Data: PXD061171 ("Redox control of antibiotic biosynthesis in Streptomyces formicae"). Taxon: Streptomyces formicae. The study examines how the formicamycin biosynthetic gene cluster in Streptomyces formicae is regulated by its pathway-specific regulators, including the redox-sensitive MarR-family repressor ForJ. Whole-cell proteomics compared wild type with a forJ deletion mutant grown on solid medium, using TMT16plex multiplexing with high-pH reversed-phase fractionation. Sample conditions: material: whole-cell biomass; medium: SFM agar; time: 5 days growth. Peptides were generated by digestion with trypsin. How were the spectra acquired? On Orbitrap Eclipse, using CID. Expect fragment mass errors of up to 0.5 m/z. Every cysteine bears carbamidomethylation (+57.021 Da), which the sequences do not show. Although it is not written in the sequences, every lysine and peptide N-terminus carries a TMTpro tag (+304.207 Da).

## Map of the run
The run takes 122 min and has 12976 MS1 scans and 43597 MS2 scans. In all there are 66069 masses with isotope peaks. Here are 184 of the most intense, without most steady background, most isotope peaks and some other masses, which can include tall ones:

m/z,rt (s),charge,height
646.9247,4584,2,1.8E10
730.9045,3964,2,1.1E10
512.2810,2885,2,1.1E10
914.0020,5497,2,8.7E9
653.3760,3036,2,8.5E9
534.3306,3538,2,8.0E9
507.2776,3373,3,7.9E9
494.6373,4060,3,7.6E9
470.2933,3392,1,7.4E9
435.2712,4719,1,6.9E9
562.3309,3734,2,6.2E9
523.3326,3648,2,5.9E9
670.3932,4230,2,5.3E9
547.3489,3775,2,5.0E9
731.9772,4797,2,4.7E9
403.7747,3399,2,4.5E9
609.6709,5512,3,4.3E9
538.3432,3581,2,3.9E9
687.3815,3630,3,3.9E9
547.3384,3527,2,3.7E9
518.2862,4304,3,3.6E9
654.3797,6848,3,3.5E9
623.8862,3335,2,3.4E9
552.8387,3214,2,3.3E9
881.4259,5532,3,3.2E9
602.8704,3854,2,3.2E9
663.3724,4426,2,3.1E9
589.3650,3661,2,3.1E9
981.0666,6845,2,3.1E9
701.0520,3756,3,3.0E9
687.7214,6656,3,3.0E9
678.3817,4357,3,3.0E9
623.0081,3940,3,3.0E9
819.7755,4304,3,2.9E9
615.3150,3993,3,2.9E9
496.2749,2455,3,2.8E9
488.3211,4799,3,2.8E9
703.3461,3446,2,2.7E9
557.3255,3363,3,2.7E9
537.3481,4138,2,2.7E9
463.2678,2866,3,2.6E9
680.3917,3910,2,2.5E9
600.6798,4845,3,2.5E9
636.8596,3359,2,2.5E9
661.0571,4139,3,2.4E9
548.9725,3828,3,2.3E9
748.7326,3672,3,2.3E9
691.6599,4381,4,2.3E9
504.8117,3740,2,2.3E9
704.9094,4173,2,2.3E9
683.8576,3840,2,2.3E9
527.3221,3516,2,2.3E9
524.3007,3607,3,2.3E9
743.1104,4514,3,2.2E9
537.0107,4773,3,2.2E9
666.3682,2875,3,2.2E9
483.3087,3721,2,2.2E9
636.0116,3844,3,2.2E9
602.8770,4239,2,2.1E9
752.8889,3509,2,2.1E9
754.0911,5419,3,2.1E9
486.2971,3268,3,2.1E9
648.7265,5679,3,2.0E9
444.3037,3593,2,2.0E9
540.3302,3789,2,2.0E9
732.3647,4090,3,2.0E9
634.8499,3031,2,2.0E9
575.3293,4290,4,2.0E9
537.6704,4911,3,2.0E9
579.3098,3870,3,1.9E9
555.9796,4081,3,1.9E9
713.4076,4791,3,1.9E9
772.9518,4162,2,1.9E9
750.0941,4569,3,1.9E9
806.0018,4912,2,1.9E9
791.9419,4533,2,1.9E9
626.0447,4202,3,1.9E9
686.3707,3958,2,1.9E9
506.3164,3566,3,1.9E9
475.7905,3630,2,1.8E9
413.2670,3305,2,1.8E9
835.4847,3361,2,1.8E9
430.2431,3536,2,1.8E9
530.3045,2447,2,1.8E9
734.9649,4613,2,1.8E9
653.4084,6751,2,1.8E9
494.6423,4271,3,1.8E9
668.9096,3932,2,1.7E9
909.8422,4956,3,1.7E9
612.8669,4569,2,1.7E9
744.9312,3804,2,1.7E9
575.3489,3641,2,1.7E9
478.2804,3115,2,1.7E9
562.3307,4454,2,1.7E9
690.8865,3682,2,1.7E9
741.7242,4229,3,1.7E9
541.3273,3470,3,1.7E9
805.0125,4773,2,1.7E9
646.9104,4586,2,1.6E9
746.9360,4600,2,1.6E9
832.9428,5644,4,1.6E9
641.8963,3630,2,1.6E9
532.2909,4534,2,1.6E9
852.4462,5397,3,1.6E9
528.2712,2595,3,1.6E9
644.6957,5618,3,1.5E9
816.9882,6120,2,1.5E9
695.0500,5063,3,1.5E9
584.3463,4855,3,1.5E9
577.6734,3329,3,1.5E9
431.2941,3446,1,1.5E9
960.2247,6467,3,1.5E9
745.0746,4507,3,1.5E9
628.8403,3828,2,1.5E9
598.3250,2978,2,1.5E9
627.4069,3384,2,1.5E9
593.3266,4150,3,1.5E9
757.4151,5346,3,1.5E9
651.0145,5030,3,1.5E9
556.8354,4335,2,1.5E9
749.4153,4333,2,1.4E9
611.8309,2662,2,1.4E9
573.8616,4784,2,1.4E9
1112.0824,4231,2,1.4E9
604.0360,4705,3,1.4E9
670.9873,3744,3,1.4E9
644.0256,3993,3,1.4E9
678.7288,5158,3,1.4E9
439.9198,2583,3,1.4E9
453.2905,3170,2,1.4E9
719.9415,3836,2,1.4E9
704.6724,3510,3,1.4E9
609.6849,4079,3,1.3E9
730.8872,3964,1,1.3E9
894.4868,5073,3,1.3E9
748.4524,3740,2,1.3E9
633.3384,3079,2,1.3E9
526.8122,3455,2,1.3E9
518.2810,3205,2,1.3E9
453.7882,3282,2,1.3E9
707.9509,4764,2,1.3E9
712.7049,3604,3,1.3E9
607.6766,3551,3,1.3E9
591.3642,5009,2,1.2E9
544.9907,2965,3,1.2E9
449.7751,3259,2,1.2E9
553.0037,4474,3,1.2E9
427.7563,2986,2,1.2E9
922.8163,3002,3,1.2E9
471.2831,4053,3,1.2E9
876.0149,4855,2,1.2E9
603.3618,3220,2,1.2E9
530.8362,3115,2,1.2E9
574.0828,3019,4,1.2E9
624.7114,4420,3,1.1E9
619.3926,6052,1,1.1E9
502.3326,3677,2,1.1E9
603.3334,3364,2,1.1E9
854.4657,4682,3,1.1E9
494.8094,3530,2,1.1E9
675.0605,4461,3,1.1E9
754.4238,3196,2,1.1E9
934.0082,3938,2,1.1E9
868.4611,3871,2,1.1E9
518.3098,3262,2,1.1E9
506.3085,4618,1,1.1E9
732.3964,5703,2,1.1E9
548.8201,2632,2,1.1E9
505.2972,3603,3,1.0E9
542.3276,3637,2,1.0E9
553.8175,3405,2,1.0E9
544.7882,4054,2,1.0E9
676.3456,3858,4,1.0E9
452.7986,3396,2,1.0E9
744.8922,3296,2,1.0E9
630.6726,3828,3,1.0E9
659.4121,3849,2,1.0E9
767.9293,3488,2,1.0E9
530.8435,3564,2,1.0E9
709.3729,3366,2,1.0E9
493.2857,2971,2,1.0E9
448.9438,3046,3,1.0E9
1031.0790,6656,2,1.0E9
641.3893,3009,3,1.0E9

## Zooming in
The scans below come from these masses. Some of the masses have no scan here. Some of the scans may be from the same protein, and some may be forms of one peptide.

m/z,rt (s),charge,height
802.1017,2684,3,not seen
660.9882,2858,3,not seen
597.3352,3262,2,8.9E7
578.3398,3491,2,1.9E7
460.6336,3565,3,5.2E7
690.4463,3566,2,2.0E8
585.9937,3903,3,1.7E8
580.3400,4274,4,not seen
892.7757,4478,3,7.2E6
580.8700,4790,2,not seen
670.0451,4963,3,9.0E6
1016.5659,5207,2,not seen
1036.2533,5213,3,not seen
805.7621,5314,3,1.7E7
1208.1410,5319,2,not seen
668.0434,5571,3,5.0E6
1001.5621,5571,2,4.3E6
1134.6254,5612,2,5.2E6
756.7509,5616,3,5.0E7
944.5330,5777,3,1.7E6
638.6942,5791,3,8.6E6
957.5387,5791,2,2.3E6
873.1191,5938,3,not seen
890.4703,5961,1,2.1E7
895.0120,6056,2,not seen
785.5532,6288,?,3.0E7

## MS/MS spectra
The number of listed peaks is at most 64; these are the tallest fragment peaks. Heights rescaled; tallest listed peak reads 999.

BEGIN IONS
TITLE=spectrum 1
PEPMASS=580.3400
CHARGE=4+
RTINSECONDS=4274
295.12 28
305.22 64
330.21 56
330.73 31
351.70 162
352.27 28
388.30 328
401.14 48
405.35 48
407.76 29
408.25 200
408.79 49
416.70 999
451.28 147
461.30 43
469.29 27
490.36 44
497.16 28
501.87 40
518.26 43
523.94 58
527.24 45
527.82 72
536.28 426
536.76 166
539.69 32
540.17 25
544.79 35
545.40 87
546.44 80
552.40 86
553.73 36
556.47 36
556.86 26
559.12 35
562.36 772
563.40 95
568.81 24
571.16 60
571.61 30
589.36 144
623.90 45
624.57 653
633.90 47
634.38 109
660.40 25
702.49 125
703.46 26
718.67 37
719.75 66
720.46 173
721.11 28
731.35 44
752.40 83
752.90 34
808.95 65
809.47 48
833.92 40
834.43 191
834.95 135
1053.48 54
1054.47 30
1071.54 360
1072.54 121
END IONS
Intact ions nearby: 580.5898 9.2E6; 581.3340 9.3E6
Candidate: GQVIIKPGSVTPHTEF
Chance of being right: 99%
Source protein: Elongation factor Tu (tuf, A0A291QDM5)
Fragment assignments: 295.12 [y2], 408.25 [b5(2+)], 490.36 [b2], 536.28 [y10(2+)], 589.36 [b3], 624.57 [b6(2+)], 702.49 [b4], 703.46 [b4 isotope], 731.35 [y6], 752.40 [y11(2+)], 808.95 [y12(2+)], 1071.54 [y10], 1072.54 [y10 isotope]

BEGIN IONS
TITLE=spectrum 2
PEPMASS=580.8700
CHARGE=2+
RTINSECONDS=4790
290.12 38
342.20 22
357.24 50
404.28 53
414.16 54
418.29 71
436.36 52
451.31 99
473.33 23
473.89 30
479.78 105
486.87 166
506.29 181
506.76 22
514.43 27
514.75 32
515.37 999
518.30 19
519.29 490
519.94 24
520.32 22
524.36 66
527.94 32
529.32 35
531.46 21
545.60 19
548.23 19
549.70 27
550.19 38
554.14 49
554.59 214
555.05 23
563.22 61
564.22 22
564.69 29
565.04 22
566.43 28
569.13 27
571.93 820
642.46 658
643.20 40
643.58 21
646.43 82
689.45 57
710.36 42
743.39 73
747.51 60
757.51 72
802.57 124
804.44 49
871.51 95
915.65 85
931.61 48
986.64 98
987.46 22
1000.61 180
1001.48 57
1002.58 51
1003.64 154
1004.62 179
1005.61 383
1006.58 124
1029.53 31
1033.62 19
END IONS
Candidate: VDLGILAR
Chance of being right: 99%
Source protein: Alpha-galactosidase (KY5_7146, A0A291QL16)
Fragment assignments: 342.20 [y3-NH3], 404.28 [b1], 519.29 [b2], 529.32 [y5], 571.93 [parent-H2O(2+)], 642.46 [y6], 689.45 [b4], 757.51 [y7], 802.57 [b5], 915.65 [b6], 986.64 [b7], 987.46 [b7 isotope]

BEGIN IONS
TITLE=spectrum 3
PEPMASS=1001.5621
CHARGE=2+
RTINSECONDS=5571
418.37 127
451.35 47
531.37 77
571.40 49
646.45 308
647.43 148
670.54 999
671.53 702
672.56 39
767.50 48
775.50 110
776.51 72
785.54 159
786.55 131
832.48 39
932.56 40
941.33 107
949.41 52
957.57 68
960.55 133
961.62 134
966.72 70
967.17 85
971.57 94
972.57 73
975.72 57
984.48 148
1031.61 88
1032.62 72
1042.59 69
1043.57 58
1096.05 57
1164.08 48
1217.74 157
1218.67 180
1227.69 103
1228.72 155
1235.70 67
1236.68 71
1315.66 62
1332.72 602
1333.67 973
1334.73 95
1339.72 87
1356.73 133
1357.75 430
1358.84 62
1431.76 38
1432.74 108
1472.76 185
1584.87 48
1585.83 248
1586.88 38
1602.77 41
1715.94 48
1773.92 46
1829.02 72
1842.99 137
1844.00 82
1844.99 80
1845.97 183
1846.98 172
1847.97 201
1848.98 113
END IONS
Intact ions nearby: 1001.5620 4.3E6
Candidate: LLDEGQAGEN[+0.9840]VGLLLR
Chance of being right: 99%
Source protein: Elongation factor Tu (tuf, A0A291QDM5)
Fragment assignments: 418.37 [b1], 531.37 [b2], 571.40 [y5], 646.45 [b3], 647.43 [b3 isotope], 670.54 [y6], 767.50 [y7-H2O], 775.50 [b4], 776.51 [b4 isotope], 785.54 [y7], 832.48 [b5], 932.56 [a6], 960.55 [b6], 971.57 [y9], 972.57 [y9 isotope], 1031.61 [b7], 1032.62 [b7 isotope], 1042.59 [y10], 1043.57 [y10 isotope], 1217.74 [b9], 1227.69 [y12], 1315.66 [b10-NH3], 1332.72 [b10], 1339.72 [y13-NH3], 1356.73 [y13], 1431.76 [b11]

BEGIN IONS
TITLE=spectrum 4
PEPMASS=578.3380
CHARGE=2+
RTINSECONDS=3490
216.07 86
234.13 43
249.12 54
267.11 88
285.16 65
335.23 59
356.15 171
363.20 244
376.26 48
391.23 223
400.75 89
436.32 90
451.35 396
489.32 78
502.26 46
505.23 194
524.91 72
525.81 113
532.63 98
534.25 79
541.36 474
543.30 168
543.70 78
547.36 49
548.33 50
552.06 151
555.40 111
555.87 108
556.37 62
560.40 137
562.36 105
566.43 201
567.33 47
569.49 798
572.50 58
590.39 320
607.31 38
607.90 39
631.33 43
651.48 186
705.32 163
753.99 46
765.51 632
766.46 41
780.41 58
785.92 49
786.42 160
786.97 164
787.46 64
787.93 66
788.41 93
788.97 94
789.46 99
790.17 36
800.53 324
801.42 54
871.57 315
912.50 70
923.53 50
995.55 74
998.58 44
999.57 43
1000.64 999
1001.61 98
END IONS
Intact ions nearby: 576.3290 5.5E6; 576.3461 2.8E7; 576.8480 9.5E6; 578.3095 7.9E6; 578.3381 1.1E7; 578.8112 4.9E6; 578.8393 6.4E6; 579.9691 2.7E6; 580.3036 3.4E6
Candidate: ALTPIAEH
Chance of being right: 99%
Source protein: Transcriptional regulator, MarR family (KY5_5522c, A0A291QFG2)
Fragment assignments: 267.11 [y2-H2O], 285.16 [y2], 356.15 [y3], 376.26 [b1], 489.32 [b2], 548.33 [y5-H2O], 562.36 [a3], 566.43 [y5], 567.33 [y5 isotope], 569.49 [parent-H2O(2+)], 572.50 [b3-H2O], 590.39 [b3], 780.41 [y7], 800.53 [b5], 801.42 [b5 isotope], 871.57 [b6], 1000.64 [b7], 1001.61 [b7 isotope]

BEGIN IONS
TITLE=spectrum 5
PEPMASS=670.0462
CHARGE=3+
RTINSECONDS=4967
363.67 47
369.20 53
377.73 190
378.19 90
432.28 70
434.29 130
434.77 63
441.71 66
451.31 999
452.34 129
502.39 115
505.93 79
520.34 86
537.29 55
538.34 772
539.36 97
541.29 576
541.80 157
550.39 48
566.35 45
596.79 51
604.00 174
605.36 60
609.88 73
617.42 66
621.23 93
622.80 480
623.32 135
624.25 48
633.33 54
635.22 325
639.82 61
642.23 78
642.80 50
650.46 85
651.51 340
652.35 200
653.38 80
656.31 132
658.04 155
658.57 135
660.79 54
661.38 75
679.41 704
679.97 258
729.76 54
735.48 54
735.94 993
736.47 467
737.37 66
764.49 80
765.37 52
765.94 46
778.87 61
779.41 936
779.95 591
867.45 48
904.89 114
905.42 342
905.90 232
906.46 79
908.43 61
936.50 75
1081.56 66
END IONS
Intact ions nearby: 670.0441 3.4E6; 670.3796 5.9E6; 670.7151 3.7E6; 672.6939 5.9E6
Candidate: TEFEAQAYILSK
Chance of being right: 99%
Source protein: Elongation factor Tu (tuf, A0A291QDM5)
Fragment assignments: 378.19 [a1], 434.29 [y1-NH3], 451.31 [y1], 452.34 [y1 isotope], 505.93 [b6(2+)], 520.34 [y2-H2O], 538.34 [y2], 539.36 [y2 isotope], 541.29 [b7(2+)], 622.80 [b8(2+)], 633.33 [y3-H2O], 651.51 [y3], 679.41 [b9(2+)], 735.94 [b10(2+)], 764.49 [y4], 779.41 [b11(2+)], 1081.56 [b7]

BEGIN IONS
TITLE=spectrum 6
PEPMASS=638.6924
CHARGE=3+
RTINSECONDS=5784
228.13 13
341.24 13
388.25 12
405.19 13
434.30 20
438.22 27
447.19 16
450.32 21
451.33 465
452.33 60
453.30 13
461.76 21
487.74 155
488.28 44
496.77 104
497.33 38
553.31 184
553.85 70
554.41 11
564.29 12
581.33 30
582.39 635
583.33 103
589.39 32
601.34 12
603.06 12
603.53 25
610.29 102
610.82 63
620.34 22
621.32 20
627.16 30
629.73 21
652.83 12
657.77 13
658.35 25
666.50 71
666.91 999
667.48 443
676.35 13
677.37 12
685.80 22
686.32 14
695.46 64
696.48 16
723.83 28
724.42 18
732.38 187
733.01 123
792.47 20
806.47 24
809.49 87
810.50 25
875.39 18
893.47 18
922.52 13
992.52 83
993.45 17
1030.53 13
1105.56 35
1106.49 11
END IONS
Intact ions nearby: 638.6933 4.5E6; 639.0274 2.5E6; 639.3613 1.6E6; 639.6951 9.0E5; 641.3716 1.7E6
Candidate: EWGESVLNLMK
Chance of being right: 99%
Source protein: Elongation factor Tu (tuf, A0A291QDM5)
Fragment assignments: 438.22 [b5-H2O(2+)], 451.33 [y1], 452.33 [y1 isotope], 461.76 [y5(2+)], 487.74 [b6-H2O(2+)], 496.77 [b6(2+)], 553.31 [b7(2+)], 582.39 [y2], 583.33 [y2 isotope], 610.29 [b8(2+)], 620.34 [b2], 666.91 [b9(2+)], 695.46 [y3], 696.48 [y3 isotope], 792.47 [y4-NH3], 806.47 [b4], 809.49 [y4], 810.50 [y4 isotope], 893.47 [b5], 992.52 [b6], 993.45 [b6 isotope], 1105.56 [b7], 1106.49 [b7 isotope]

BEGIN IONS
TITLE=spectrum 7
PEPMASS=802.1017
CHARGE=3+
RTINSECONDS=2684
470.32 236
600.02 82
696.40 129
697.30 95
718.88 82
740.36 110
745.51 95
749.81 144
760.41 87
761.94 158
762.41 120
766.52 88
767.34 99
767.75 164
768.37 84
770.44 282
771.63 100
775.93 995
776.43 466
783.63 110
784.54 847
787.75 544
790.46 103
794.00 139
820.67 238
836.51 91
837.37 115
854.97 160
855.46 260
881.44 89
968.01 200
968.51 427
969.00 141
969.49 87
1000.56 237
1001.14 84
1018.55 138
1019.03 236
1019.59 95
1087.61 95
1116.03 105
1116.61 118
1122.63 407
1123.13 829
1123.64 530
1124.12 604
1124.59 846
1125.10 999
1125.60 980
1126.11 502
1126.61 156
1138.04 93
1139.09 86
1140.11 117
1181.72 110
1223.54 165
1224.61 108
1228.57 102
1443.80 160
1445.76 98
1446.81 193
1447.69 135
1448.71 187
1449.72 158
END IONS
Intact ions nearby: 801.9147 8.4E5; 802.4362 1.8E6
Candidate: TPVRPAPSAPSASGQPETPPR
Chance of being right: 90%
Source protein: Putative regulatory protein (KY5_5462, A0A291QFA1)
Fragment assignments: 470.32 [y4], 696.40 [y6], 718.88 [b12(2+)], 740.36 [b4-H2O or y15(2+)], 762.41 [b13(2+)], 837.37 [b5-H2O], 854.97 [b15(2+)], 855.46 [b5], 881.44 [y8], 968.01 [b17(2+)], 968.51 [y9], 1018.55 [b18(2+)], 1116.03 [b20(2+)], 1181.72 [b9], 1223.54 [y12], 1224.61 [y12 isotope]

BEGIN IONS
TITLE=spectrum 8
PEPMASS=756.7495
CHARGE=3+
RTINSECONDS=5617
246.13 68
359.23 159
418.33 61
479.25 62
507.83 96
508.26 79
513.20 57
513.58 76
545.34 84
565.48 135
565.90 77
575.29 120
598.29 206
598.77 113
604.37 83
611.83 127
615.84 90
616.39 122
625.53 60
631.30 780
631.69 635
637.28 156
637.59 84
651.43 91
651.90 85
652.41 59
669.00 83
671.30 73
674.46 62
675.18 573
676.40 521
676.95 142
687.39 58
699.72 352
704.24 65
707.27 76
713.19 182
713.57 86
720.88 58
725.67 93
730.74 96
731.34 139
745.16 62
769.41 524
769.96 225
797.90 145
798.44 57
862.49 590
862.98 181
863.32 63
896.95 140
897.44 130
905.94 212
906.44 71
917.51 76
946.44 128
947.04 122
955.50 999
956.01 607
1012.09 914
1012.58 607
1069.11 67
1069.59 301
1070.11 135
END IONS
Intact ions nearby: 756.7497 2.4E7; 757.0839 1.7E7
Candidate: ALEGDKEWGESVLNL
Chance of being right: 99%
Source protein: Elongation factor Tu (tuf, A0A291QDM5)
Fragment assignments: 246.13 [y2], 359.23 [y3], 545.34 [y5], 611.83 [b6(2+)], 674.46 [y6], 675.18 [b4], 731.34 [y7], 769.41 [b8(2+)], 797.90 [b9(2+) or y11(2+)], 862.49 [b10(2+)], 896.95 [b11-H2O(2+)], 905.94 [b11(2+)], 917.51 [y8], 955.50 [b12(2+)], 1012.09 [b13(2+)], 1069.11 [b14(2+)]

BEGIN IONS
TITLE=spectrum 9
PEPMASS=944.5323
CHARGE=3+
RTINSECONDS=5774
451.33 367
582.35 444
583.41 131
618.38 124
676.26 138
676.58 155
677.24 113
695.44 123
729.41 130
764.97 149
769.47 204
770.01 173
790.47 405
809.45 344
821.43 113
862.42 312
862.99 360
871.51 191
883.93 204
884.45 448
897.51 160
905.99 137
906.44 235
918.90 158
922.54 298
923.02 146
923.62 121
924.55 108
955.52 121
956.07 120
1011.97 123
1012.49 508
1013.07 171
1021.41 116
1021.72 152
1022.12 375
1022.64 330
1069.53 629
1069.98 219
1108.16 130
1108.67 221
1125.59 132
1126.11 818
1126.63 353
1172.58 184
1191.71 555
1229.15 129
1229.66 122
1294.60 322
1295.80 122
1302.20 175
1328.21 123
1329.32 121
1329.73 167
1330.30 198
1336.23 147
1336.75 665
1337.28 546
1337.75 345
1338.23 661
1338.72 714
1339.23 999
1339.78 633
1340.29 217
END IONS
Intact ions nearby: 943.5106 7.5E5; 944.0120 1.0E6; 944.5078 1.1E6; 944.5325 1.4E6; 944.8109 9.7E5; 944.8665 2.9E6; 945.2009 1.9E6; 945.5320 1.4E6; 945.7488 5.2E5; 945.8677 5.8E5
Against scan 8, the neutral mass is about 563.35 Da heavier. Shared peaks include that scan's b8(2+), b10(2+), b12(2+), b13(2+) and b14(2+). Moved by the same mass: scan 8's y2 to 809.45 (y4 here), y3 to 922.54 (y5 here), y5 to 1108.67 (y7 here), y7 to 1294.60 (y9 here).
Candidate: ALEGDKEWGESVLNLMK
Chance of being right: 99%
Source protein: Elongation factor Tu (tuf, A0A291QDM5)
Fragment assignments: 451.33 [y1], 582.35 [y2], 583.41 [y2 isotope], 618.38 [b3], 676.58 [b7(2+)], 695.44 [y3], 769.47 [b8(2+)], 790.47 [b5], 809.45 [y4], 862.42 [b10(2+)], 906.44 [b11(2+)], 922.54 [y5], 955.52 [b12(2+)], 1011.97 [b13(2+)], 1021.72 [y6 or y12(2+)], 1069.53 [b14(2+)], 1108.67 [y7], 1126.11 [b15(2+)], 1172.58 [y15(2+)], 1229.15 [y16(2+)], 1294.60 [y9]

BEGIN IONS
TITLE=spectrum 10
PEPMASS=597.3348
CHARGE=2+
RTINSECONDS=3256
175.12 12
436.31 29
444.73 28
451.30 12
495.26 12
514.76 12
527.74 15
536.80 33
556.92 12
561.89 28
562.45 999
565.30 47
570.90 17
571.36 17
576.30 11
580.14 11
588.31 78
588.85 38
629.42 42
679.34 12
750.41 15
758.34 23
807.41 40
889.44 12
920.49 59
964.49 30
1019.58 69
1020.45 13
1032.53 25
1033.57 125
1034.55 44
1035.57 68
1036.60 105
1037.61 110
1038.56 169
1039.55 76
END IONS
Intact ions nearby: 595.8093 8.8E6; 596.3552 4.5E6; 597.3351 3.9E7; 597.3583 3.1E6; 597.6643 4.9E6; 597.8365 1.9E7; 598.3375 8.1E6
Candidate: MENAGLVR
Chance of being right: 99%
Source protein: Transcriptional regulator, MarR family (KY5_5522c, A0A291QFG2)
Fragment assignments: 175.12 [y1], 436.31 [b1], 565.30 [b2], 588.31 [parent-H2O(2+)], 629.42 [y6], 679.34 [b3], 750.41 [b4], 758.34 [y7], 807.41 [b5], 920.49 [b6], 1019.58 [b7], 1020.45 [b7 isotope]

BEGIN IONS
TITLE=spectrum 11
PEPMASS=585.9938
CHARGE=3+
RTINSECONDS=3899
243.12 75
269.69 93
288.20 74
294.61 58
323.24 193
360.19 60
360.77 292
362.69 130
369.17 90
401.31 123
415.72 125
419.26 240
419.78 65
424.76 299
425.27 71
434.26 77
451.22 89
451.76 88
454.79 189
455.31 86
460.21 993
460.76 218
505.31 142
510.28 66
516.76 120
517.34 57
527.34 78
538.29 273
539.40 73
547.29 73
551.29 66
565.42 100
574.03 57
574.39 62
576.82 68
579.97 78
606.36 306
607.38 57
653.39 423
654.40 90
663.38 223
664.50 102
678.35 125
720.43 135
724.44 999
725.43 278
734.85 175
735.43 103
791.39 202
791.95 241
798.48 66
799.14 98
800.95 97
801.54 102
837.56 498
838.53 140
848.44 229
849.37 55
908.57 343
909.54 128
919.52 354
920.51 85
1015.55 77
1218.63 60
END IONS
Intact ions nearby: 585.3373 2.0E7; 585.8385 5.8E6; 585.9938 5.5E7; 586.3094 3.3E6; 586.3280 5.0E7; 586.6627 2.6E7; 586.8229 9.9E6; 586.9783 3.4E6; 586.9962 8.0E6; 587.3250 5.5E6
Candidate: EATGGQALADHLLR
Chance of being right: 99%
Source protein: Arginine repressor (argR, A0A291Q3P0)
Fragment assignments: 269.69 [y4(2+)], 288.20 [y2], 362.69 [y6(2+)], 401.31 [y3], 419.26 [y7(2+)], 424.76 [b6(2+)], 434.26 [b1], 451.22 [b7-H2O(2+)], 454.79 [y8(2+)], 460.21 [b7(2+)], 505.31 [b2], 516.76 [b8(2+)], 538.29 [y4], 539.40 [y4 isotope], 547.29 [y10(2+)], 579.97 [parent-H2O(3+)], 606.36 [b3], 607.38 [b3 isotope], 653.39 [y5], 654.40 [y5 isotope], 663.38 [b4], 664.50 [b4 isotope], 678.35 [b11(2+)], 720.43 [b5], 724.44 [y6], 725.43 [y6 isotope], 734.85 [b12(2+)], 791.39 [b13(2+)], 837.56 [y7], 838.53 [y7 isotope], 848.44 [b6], 849.37 [b6 isotope], 908.57 [y8], 909.54 [y8 isotope], 919.52 [b7], 920.51 [b7 isotope], 1015.55 [b8-NH3], 1218.63 [b10]

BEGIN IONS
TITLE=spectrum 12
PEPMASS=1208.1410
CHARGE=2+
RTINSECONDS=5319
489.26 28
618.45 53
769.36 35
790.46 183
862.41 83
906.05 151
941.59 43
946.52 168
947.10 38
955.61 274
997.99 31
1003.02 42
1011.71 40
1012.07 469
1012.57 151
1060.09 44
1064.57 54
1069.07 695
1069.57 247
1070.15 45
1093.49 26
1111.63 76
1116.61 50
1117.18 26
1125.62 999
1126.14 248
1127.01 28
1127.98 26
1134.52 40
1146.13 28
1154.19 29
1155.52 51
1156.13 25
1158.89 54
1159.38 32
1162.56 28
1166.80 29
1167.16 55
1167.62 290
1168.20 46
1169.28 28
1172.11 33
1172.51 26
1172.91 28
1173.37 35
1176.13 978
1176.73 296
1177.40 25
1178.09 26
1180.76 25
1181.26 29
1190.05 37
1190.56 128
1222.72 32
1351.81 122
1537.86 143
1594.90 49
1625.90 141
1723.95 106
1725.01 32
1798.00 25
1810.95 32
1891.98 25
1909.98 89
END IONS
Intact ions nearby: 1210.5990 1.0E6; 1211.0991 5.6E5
Against scan 8, this peptide measures about 147.04 Da heavier. Shared peaks include that scan's b11(2+), b13(2+) and b14(2+). Moved by the same mass: that scan's y8 to 1064.57 (y9 here).
Candidate: ALEGDKEWGESVLNLM[+15.9949]
Chance of being right: 99%
Source protein: Elongation factor Tu (tuf, A0A291QDM5)
Fragment assignments: 618.45 [b3], 790.46 [b5], 906.05 [b11(2+)], 946.52 [b12-H2O(2+)], 1012.07 [b13(2+)], 1064.57 [y9], 1069.07 [b14(2+)], 1125.62 [b15(2+)], 1222.72 [b6], 1351.81 [b7], 1537.86 [b8], 1594.90 [b9], 1625.90 [y11], 1723.95 [b10], 1725.01 [b10 isotope], 1798.00 [y13], 1810.95 [b11], 1891.98 [b12-H2O], 1909.98 [b12 or y14-NH3]

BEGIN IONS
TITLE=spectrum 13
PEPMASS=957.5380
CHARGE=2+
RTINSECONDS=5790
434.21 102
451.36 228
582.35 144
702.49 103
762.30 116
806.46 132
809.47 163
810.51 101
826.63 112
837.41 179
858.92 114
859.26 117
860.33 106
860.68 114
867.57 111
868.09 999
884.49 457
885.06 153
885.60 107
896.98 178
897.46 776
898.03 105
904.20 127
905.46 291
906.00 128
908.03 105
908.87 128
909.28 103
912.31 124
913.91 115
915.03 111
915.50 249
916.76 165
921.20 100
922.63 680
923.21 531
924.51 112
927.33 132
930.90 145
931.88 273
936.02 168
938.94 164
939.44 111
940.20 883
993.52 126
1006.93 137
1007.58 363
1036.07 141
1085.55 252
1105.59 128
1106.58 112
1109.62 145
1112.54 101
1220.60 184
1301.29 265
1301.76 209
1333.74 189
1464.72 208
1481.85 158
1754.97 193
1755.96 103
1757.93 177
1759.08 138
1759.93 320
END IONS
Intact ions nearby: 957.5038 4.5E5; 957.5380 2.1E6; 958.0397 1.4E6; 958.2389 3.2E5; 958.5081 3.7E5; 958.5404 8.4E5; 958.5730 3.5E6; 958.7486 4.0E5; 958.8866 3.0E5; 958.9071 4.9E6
Same neutral mass as scan 6, at another charge and at about the same time. Recurring here: scan 6's b4, b7, y1, y2 and y4.
Candidate: EWGESVLNLMK
Chance of being right: 90%
Source protein: Elongation factor Tu (tuf, A0A291QDM5)
Fragment assignments: 434.21 [b1], 451.36 [y1], 582.35 [y2], 806.46 [b4], 809.47 [y4], 810.51 [y4 isotope], 905.46 [y5-NH3], 922.63 [y5], 1105.59 [b7], 1106.58 [b7 isotope], 1220.60 [y8-NH3]

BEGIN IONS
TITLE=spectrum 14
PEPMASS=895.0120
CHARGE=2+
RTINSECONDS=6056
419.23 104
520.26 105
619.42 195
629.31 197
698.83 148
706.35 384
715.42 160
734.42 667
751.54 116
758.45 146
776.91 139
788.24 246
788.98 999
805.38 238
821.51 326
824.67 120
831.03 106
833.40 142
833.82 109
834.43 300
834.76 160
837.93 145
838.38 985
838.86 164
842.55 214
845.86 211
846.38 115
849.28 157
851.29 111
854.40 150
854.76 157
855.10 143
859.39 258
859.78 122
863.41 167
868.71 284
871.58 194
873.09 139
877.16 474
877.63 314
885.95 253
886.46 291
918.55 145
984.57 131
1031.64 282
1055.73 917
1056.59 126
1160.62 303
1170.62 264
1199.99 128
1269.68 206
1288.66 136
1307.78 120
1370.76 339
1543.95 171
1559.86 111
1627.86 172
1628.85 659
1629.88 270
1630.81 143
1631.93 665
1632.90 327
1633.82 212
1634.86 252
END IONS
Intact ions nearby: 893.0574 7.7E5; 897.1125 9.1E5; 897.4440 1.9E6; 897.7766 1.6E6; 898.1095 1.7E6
Candidate: NTVDALLEQLAAAR
Chance of being right: 99%
Source protein: Carrier domain-containing protein (KY5_4563, A0A291QD05)
Fragment assignments: 419.23 [b1], 520.26 [b2], 619.42 [b3], 629.31 [y6], 706.35 [a4], 734.42 [b4], 758.45 [y7], 805.38 [b5], 871.58 [y8], 885.95 [parent-H2O(2+)], 918.55 [b6], 984.57 [y9], 1031.64 [b7], 1055.73 [y10], 1056.59 [y10 isotope], 1160.62 [b8], 1170.62 [y11], 1269.68 [y12], 1288.66 [b9], 1370.76 [y13], 1543.95 [b12]

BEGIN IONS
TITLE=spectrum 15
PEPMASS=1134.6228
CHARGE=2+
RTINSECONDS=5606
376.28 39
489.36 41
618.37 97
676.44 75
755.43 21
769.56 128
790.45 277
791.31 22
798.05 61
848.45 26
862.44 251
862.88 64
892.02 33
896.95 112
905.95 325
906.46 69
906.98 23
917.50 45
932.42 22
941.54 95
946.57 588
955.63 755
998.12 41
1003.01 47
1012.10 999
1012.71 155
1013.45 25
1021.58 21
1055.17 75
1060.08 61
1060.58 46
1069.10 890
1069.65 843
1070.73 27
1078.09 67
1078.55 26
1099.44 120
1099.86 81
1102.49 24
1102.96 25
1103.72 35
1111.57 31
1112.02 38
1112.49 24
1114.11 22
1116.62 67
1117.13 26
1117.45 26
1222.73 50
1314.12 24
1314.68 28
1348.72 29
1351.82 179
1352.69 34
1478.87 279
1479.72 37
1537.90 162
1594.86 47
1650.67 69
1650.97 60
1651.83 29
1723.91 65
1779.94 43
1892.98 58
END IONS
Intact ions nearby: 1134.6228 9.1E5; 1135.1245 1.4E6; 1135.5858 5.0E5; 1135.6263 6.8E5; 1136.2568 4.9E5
The same neutral mass as scan 8, at another charge and at about the same time. Recurring here: that scan's b8(2+), b10(2+), b11(2+), b12(2+), b13(2+), b14(2+) and y8.
Candidate: ALEGDKEWGESVLNL
Chance of being right: 99%
Source protein: Elongation factor Tu (tuf, A0A291QDM5)
Fragment assignments: 376.28 [b1], 489.36 [b2], 618.37 [b3], 676.44 [b7(2+)], 769.56 [b8(2+)], 790.45 [b5], 791.31 [b5 isotope], 862.44 [b10(2+)], 896.95 [b11-H2O(2+)], 905.95 [b11(2+)], 917.50 [y8], 946.57 [b12-H2O(2+) or y14(2+)], 955.63 [b12(2+)], 1012.10 [b13(2+)], 1069.10 [b14(2+)], 1222.73 [b6], 1351.82 [b7], 1352.69 [b7 isotope], 1478.87 [y10], 1479.72 [y10 isotope], 1537.90 [b8], 1594.86 [b9], 1650.97 [y12], 1651.83 [y12 isotope], 1723.91 [b10], 1779.94 [y13]

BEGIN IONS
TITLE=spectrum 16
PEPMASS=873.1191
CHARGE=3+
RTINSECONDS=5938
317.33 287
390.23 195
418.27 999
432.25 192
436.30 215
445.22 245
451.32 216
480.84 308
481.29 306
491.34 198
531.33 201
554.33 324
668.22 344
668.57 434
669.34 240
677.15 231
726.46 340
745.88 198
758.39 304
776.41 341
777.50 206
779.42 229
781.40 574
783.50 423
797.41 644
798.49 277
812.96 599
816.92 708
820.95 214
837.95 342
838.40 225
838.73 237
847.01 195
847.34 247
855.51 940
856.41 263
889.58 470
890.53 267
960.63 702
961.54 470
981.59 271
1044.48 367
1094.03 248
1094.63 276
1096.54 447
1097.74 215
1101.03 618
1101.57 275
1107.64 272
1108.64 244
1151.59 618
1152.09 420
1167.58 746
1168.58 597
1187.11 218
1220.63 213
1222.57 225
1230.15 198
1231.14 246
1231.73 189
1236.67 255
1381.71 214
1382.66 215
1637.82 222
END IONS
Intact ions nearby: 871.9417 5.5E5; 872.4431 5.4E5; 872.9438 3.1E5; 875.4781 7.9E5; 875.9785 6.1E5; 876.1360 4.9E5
Candidate: LPSSSLAFEDVADLAEHVDAAR
Chance of being right: 99%
Source protein: L-asparaginase (KY5_2200c, A0A291Q6P3)
Fragment assignments: 317.33 [y3], 418.27 [b1], 432.25 [y4], 491.34 [y9(2+)], 531.33 [y5], 668.22 [y6], 776.41 [b5], 777.50 [b5 isotope], 779.42 [y7-H2O], 797.41 [y7], 798.49 [y7 isotope], 889.58 [b6], 890.53 [b6 isotope], 960.63 [b7], 961.54 [b7 isotope], 981.59 [y9], 1044.48 [b17(2+)], 1094.03 [b18(2+)], 1096.54 [y10], 1097.74 [y10 isotope], 1101.03 [y21(2+)], 1107.64 [b8], 1167.58 [y11], 1168.58 [y11 isotope], 1222.57 [b21(2+)], 1236.67 [b9], 1381.71 [y13], 1382.66 [y13 isotope]

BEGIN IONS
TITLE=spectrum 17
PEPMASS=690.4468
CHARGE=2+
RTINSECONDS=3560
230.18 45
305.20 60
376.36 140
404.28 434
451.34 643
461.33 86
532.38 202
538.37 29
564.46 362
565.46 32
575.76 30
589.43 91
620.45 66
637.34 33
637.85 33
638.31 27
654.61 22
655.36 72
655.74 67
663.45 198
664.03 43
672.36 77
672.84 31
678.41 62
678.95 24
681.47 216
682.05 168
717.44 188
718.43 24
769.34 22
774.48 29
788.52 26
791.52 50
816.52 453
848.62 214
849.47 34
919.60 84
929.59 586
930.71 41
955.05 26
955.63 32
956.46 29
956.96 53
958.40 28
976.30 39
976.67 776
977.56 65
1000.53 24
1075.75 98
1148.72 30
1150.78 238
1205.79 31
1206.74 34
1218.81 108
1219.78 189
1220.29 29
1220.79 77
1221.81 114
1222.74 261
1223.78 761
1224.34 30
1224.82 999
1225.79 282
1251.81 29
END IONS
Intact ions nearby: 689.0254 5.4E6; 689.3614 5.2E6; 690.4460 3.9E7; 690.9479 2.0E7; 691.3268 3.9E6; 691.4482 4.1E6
Candidate: VGAGQVIK
Chance of being right: 99%
Source protein: Elongation factor Tu (tuf, A0A291QDM5)
Fragment assignments: 376.36 [a1], 404.28 [b1], 451.34 [y1], 461.33 [b2], 532.38 [b3], 564.46 [y2], 565.46 [y2 isotope], 589.43 [b4], 663.45 [y3], 681.47 [parent-H2O(2+)], 717.44 [b5], 718.43 [b5 isotope], 774.48 [y4-NH3], 788.52 [a6], 791.52 [y4], 816.52 [b6], 848.62 [y5], 849.47 [y5 isotope], 919.60 [y6], 929.59 [b7], 930.71 [b7 isotope], 976.67 [y7], 977.56 [y7 isotope]

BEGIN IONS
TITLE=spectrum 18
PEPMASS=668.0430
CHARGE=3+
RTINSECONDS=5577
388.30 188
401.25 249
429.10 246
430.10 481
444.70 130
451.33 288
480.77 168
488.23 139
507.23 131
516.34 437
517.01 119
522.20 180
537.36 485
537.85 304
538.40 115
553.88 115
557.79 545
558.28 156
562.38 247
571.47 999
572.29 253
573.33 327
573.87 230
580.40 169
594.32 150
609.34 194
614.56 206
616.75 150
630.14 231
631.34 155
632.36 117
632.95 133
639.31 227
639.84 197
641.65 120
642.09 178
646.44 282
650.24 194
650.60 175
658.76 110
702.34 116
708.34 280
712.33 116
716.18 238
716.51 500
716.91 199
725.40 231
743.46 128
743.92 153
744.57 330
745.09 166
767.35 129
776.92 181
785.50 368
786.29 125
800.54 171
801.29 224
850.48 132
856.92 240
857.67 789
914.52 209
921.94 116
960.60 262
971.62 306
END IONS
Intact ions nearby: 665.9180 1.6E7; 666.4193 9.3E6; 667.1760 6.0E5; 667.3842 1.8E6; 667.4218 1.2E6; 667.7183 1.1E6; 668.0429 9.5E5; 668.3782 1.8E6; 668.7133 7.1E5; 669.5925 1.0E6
The same neutral mass as scan 3, at another charge and at about the same time. The peaks in common include scan 3's b3, b6, y5, y7 and y9.
Candidate: LLDEGQAGEN[+0.9840]VGLLLR
Chance of being right: 95%
Source protein: Elongation factor Tu (tuf, A0A291QDM5)
Fragment assignments: 401.25 [y3], 571.47 [y5], 572.29 [y5 isotope], 609.34 [b9(2+)], 614.56 [y12(2+)], 646.44 [b3], 716.51 [b11(2+)], 745.09 [b12(2+)], 785.50 [y7], 914.52 [y8 or b15(2+)], 960.60 [b6], 971.62 [y9]

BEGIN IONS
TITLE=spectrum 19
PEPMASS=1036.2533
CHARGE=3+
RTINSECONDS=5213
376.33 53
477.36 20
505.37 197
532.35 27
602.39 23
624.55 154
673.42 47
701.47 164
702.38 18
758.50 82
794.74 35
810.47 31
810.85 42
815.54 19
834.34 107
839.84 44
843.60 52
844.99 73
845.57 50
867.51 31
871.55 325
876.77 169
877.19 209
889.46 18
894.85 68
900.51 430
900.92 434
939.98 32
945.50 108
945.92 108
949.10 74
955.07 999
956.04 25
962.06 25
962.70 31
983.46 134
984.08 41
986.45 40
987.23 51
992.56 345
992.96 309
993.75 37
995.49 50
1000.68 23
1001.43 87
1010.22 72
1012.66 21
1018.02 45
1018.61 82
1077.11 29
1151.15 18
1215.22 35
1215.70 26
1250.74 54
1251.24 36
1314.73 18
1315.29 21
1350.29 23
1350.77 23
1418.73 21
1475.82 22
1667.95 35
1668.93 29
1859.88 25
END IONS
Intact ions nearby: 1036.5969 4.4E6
Candidate: GQVIIKPGSVTPHTEFEAQAYIL
Chance of being right: 90%
Source protein: Elongation factor Tu (tuf, A0A291QDM5)
Fragment assignments: 624.55 [b6(2+)], 701.47 [b8(2+) or y12-NH3(2+)], 794.74 [b10(2+)], 815.54 [b5], 834.34 [b18(3+) or y20-H2O(3+)], 877.19 [b19(3+)], 900.92 [b20(3+)], 955.07 [b21(3+)], 962.06 [b13(2+)], 992.56 [b22(3+)], 1012.66 [b14(2+)], 1077.11 [b15(2+)], 1215.22 [b17(2+)], 1350.29 [b20(2+)], 1418.73 [y12], 1859.88 [y17]

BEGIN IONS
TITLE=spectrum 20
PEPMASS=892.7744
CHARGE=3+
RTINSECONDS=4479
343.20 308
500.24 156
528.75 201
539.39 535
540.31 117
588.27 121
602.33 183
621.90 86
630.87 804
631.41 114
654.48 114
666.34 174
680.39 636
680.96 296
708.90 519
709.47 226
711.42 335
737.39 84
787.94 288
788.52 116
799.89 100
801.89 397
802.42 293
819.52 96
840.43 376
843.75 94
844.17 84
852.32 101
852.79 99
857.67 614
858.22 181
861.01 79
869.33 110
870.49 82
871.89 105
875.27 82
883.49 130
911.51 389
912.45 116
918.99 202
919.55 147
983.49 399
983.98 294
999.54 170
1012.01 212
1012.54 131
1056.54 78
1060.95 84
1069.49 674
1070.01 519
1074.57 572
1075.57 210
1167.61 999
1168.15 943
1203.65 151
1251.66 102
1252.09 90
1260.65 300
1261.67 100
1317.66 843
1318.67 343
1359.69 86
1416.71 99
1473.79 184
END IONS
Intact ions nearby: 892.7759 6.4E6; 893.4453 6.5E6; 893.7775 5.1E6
Candidate: HGTVNADGFGVGWYAEGDPVPAR
Chance of being right: 99%
Source protein: Gamma-glutamyl-hercynylcysteine sulfoxide hydrolase (egtC, A0A291QLX8)
Fragment assignments: 343.20 [y3], 500.24 [b7(2+)], 539.39 [y5], 540.31 [y5 isotope], 602.33 [b9(2+)], 621.90 [y11-H2O(2+) or b10-H2O(2+)], 630.87 [y11(2+) or b10(2+)], 654.48 [y6], 680.39 [b11(2+)], 708.90 [y13(2+) or b12(2+)], 711.42 [y7], 737.39 [y14(2+)], 801.89 [b13(2+)], 840.43 [y8], 883.49 [b14(2+)], 911.51 [y9], 912.45 [y9 isotope], 918.99 [b15(2+)], 983.49 [b16(2+)], 999.54 [b7], 1012.01 [b17(2+)], 1069.49 [b18(2+)], 1074.57 [y10], 1075.57 [y10 isotope], 1167.61 [b20(2+)], 1203.65 [b9], 1251.66 [b22(2+)], 1260.65 [y11 or b10], 1317.66 [y12], 1318.67 [y12 isotope], 1359.69 [b11], 1416.71 [y13 or b12], 1473.79 [y14]

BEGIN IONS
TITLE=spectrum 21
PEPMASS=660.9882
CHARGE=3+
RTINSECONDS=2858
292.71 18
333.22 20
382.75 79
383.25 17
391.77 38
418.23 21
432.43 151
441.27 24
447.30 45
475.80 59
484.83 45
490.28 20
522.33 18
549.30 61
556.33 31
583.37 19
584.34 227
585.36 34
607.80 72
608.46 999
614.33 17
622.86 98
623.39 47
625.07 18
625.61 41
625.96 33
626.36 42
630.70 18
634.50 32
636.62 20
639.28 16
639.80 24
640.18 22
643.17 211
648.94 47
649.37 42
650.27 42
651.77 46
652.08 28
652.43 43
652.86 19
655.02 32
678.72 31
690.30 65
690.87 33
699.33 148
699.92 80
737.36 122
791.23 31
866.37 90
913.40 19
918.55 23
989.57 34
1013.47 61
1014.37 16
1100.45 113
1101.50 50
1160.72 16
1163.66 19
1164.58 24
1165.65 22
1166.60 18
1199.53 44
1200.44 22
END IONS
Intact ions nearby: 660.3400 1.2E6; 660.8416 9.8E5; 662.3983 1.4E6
Candidate: AAHPTVSFESCSGGGGR
Chance of being right: 99%
Source protein: Alpha-galactosidase (KY5_7146, A0A291QL16)
Fragment assignments: 391.77 [b5(2+)], 432.43 [b6-H2O(2+)], 441.27 [b6(2+)], 447.30 [b2], 484.83 [b7(2+)], 490.28 [y6], 556.33 [a3], 584.34 [b3], 585.36 [b3 isotope], 622.86 [b9(2+)], 699.33 [y14(2+)], 737.36 [y8], 866.37 [y9], 1013.47 [y10], 1014.37 [y10 isotope], 1100.45 [y11], 1101.50 [y11 isotope], 1199.53 [y12], 1200.44 [y12 isotope]

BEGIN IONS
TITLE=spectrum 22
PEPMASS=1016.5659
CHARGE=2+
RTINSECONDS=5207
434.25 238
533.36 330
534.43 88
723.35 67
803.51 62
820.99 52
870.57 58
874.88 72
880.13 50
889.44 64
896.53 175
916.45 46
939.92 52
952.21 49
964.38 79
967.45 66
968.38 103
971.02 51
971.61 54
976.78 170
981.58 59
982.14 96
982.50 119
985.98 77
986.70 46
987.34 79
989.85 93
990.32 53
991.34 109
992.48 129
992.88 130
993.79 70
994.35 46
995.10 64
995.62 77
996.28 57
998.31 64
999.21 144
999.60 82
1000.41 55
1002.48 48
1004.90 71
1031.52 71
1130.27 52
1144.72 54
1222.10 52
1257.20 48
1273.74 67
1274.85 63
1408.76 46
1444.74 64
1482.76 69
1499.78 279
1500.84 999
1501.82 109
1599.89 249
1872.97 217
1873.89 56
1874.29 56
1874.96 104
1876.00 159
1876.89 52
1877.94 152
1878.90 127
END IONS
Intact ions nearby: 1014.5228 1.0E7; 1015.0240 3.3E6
Candidate: EVPEENGGITLLLTSR
Chance of being right: 90%
Source protein: GCN5-related N-acetyltransferase (KY5_6335c, A0A291QIS5)
Fragment assignments: 434.25 [b1], 533.36 [b2], 534.43 [b2 isotope], 803.51 [y7], 870.57 [b5-H2O], 916.45 [y8], 1002.48 [b6], 1031.52 [a7], 1144.72 [y11], 1273.74 [y12], 1274.85 [y12 isotope], 1482.76 [y14-NH3], 1499.78 [y14]

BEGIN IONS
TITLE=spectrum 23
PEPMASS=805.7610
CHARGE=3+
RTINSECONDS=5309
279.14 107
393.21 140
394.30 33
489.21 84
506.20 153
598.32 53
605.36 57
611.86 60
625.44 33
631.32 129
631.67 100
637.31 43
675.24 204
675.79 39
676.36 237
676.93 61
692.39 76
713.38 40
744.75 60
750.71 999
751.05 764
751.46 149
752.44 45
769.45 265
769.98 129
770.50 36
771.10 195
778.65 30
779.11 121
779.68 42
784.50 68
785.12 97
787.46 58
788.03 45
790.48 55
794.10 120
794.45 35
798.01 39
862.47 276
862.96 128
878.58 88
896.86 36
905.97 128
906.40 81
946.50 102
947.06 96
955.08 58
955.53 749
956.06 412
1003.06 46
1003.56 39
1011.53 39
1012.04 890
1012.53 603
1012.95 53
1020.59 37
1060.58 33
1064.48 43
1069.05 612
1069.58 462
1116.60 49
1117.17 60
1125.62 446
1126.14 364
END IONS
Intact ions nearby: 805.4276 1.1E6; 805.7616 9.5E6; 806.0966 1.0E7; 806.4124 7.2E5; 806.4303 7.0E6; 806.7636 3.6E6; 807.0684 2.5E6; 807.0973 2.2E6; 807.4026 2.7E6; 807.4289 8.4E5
Same neutral mass as scan 12, in a different charge state and at about the same time. Recurring here: that scan's b5, b11(2+), b13(2+), b14(2+), b15(2+) and y9.
Candidate: ALEGDKEWGESVLNLM[+15.9949]
Chance of being right: 99%
Source protein: Elongation factor Tu (tuf, A0A291QDM5)
Fragment assignments: 279.14 [y2], 393.21 [y3], 394.30 [y3 isotope], 489.21 [b2 or y4-NH3], 506.20 [y4], 605.36 [y5], 611.86 [b6(2+)], 675.24 [b4 or y6-NH3], 676.36 [b7(2+)], 692.39 [y6], 769.45 [b8(2+)], 790.48 [b5], 798.01 [b9(2+)], 878.58 [y8], 905.97 [b11(2+)], 946.50 [b12-H2O(2+)], 955.53 [b12(2+)], 1012.04 [b13(2+)], 1020.59 [y15(2+)], 1064.48 [y9], 1069.05 [b14(2+)], 1125.62 [b15(2+)]

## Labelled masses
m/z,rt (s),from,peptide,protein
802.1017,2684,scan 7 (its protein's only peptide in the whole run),TPVRPAPSAPSASGQPETPPR,Putative regulatory protein (A0A291QFA1) (rests on one peptide)
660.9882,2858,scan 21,AAHPTVSFESCSGGGGR,Alpha-galactosidase (A0A291QL16)
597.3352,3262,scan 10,MENAGLVR,"Transcriptional regulator, MarR family (A0A291QFG2)"
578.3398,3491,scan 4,ALTPIAEH,"Transcriptional regulator, MarR family (A0A291QFG2)"
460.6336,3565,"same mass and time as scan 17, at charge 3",VGAGQVIK,tuf
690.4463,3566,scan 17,VGAGQVIK,tuf
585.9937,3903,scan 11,EATGGQALADHLLR,argR
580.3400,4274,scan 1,GQVIIKPGSVTPHTEF,tuf
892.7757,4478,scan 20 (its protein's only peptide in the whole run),HGTVNADGFGVGWYAEGDPVPAR,egtC (rests on one peptide)
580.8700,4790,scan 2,VDLGILAR,Alpha-galactosidase (A0A291QL16)
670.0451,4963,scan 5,TEFEAQAYILSK,tuf
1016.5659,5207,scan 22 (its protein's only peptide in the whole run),EVPEENGGITLLLTSR,GCN5-related N-acetyltransferase (A0A291QIS5) (rests on one peptide)
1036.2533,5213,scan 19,GQVIIKPGSVTPHTEFEAQAYIL,tuf
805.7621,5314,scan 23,ALEGDKEWGESVLNLM[+15.9949],tuf
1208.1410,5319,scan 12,ALEGDKEWGESVLNLM[+15.9949],tuf
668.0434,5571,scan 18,LLDEGQAGEN[+0.9840]VGLLLR,tuf
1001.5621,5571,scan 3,LLDEGQAGEN[+0.9840]VGLLLR,tuf
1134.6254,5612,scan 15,ALEGDKEWGESVLNL,tuf
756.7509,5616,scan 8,ALEGDKEWGESVLNL,tuf
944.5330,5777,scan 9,ALEGDKEWGESVLNLMK,tuf
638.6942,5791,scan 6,EWGESVLNLMK,tuf
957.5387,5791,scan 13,EWGESVLNLMK,tuf
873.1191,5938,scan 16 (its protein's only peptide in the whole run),LPSSSLAFEDVADLAEHVDAAR,L-asparaginase (A0A291Q6P3) (rests on one peptide)
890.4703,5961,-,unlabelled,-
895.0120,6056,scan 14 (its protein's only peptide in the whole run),NTVDALLEQLAAAR,Carrier domain-containing protein (A0A291QD05) (rests on one peptide)
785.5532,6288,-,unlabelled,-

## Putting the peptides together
- Scans 1, 3, 5, 6, 8, 9, 12, 13, 15, 17, 18, 19 and 23: 9 peptides of Elongation factor Tu (tuf, A0A291QDM5). These scans cover residues 180-196, 268-283, 293-317 and 387-394 of its 397 residues.
- Scans 2 and 21: 2 peptides of Alpha-galactosidase (KY5_7146, A0A291QL16). These scans cover residues 487-511 of its 696 residues.
- Scans 4 and 10: 2 peptides of Transcriptional regulator, MarR family (KY5_5522c, A0A291QFG2). These scans cover residues 83-90 and 143-150 of its 158 residues.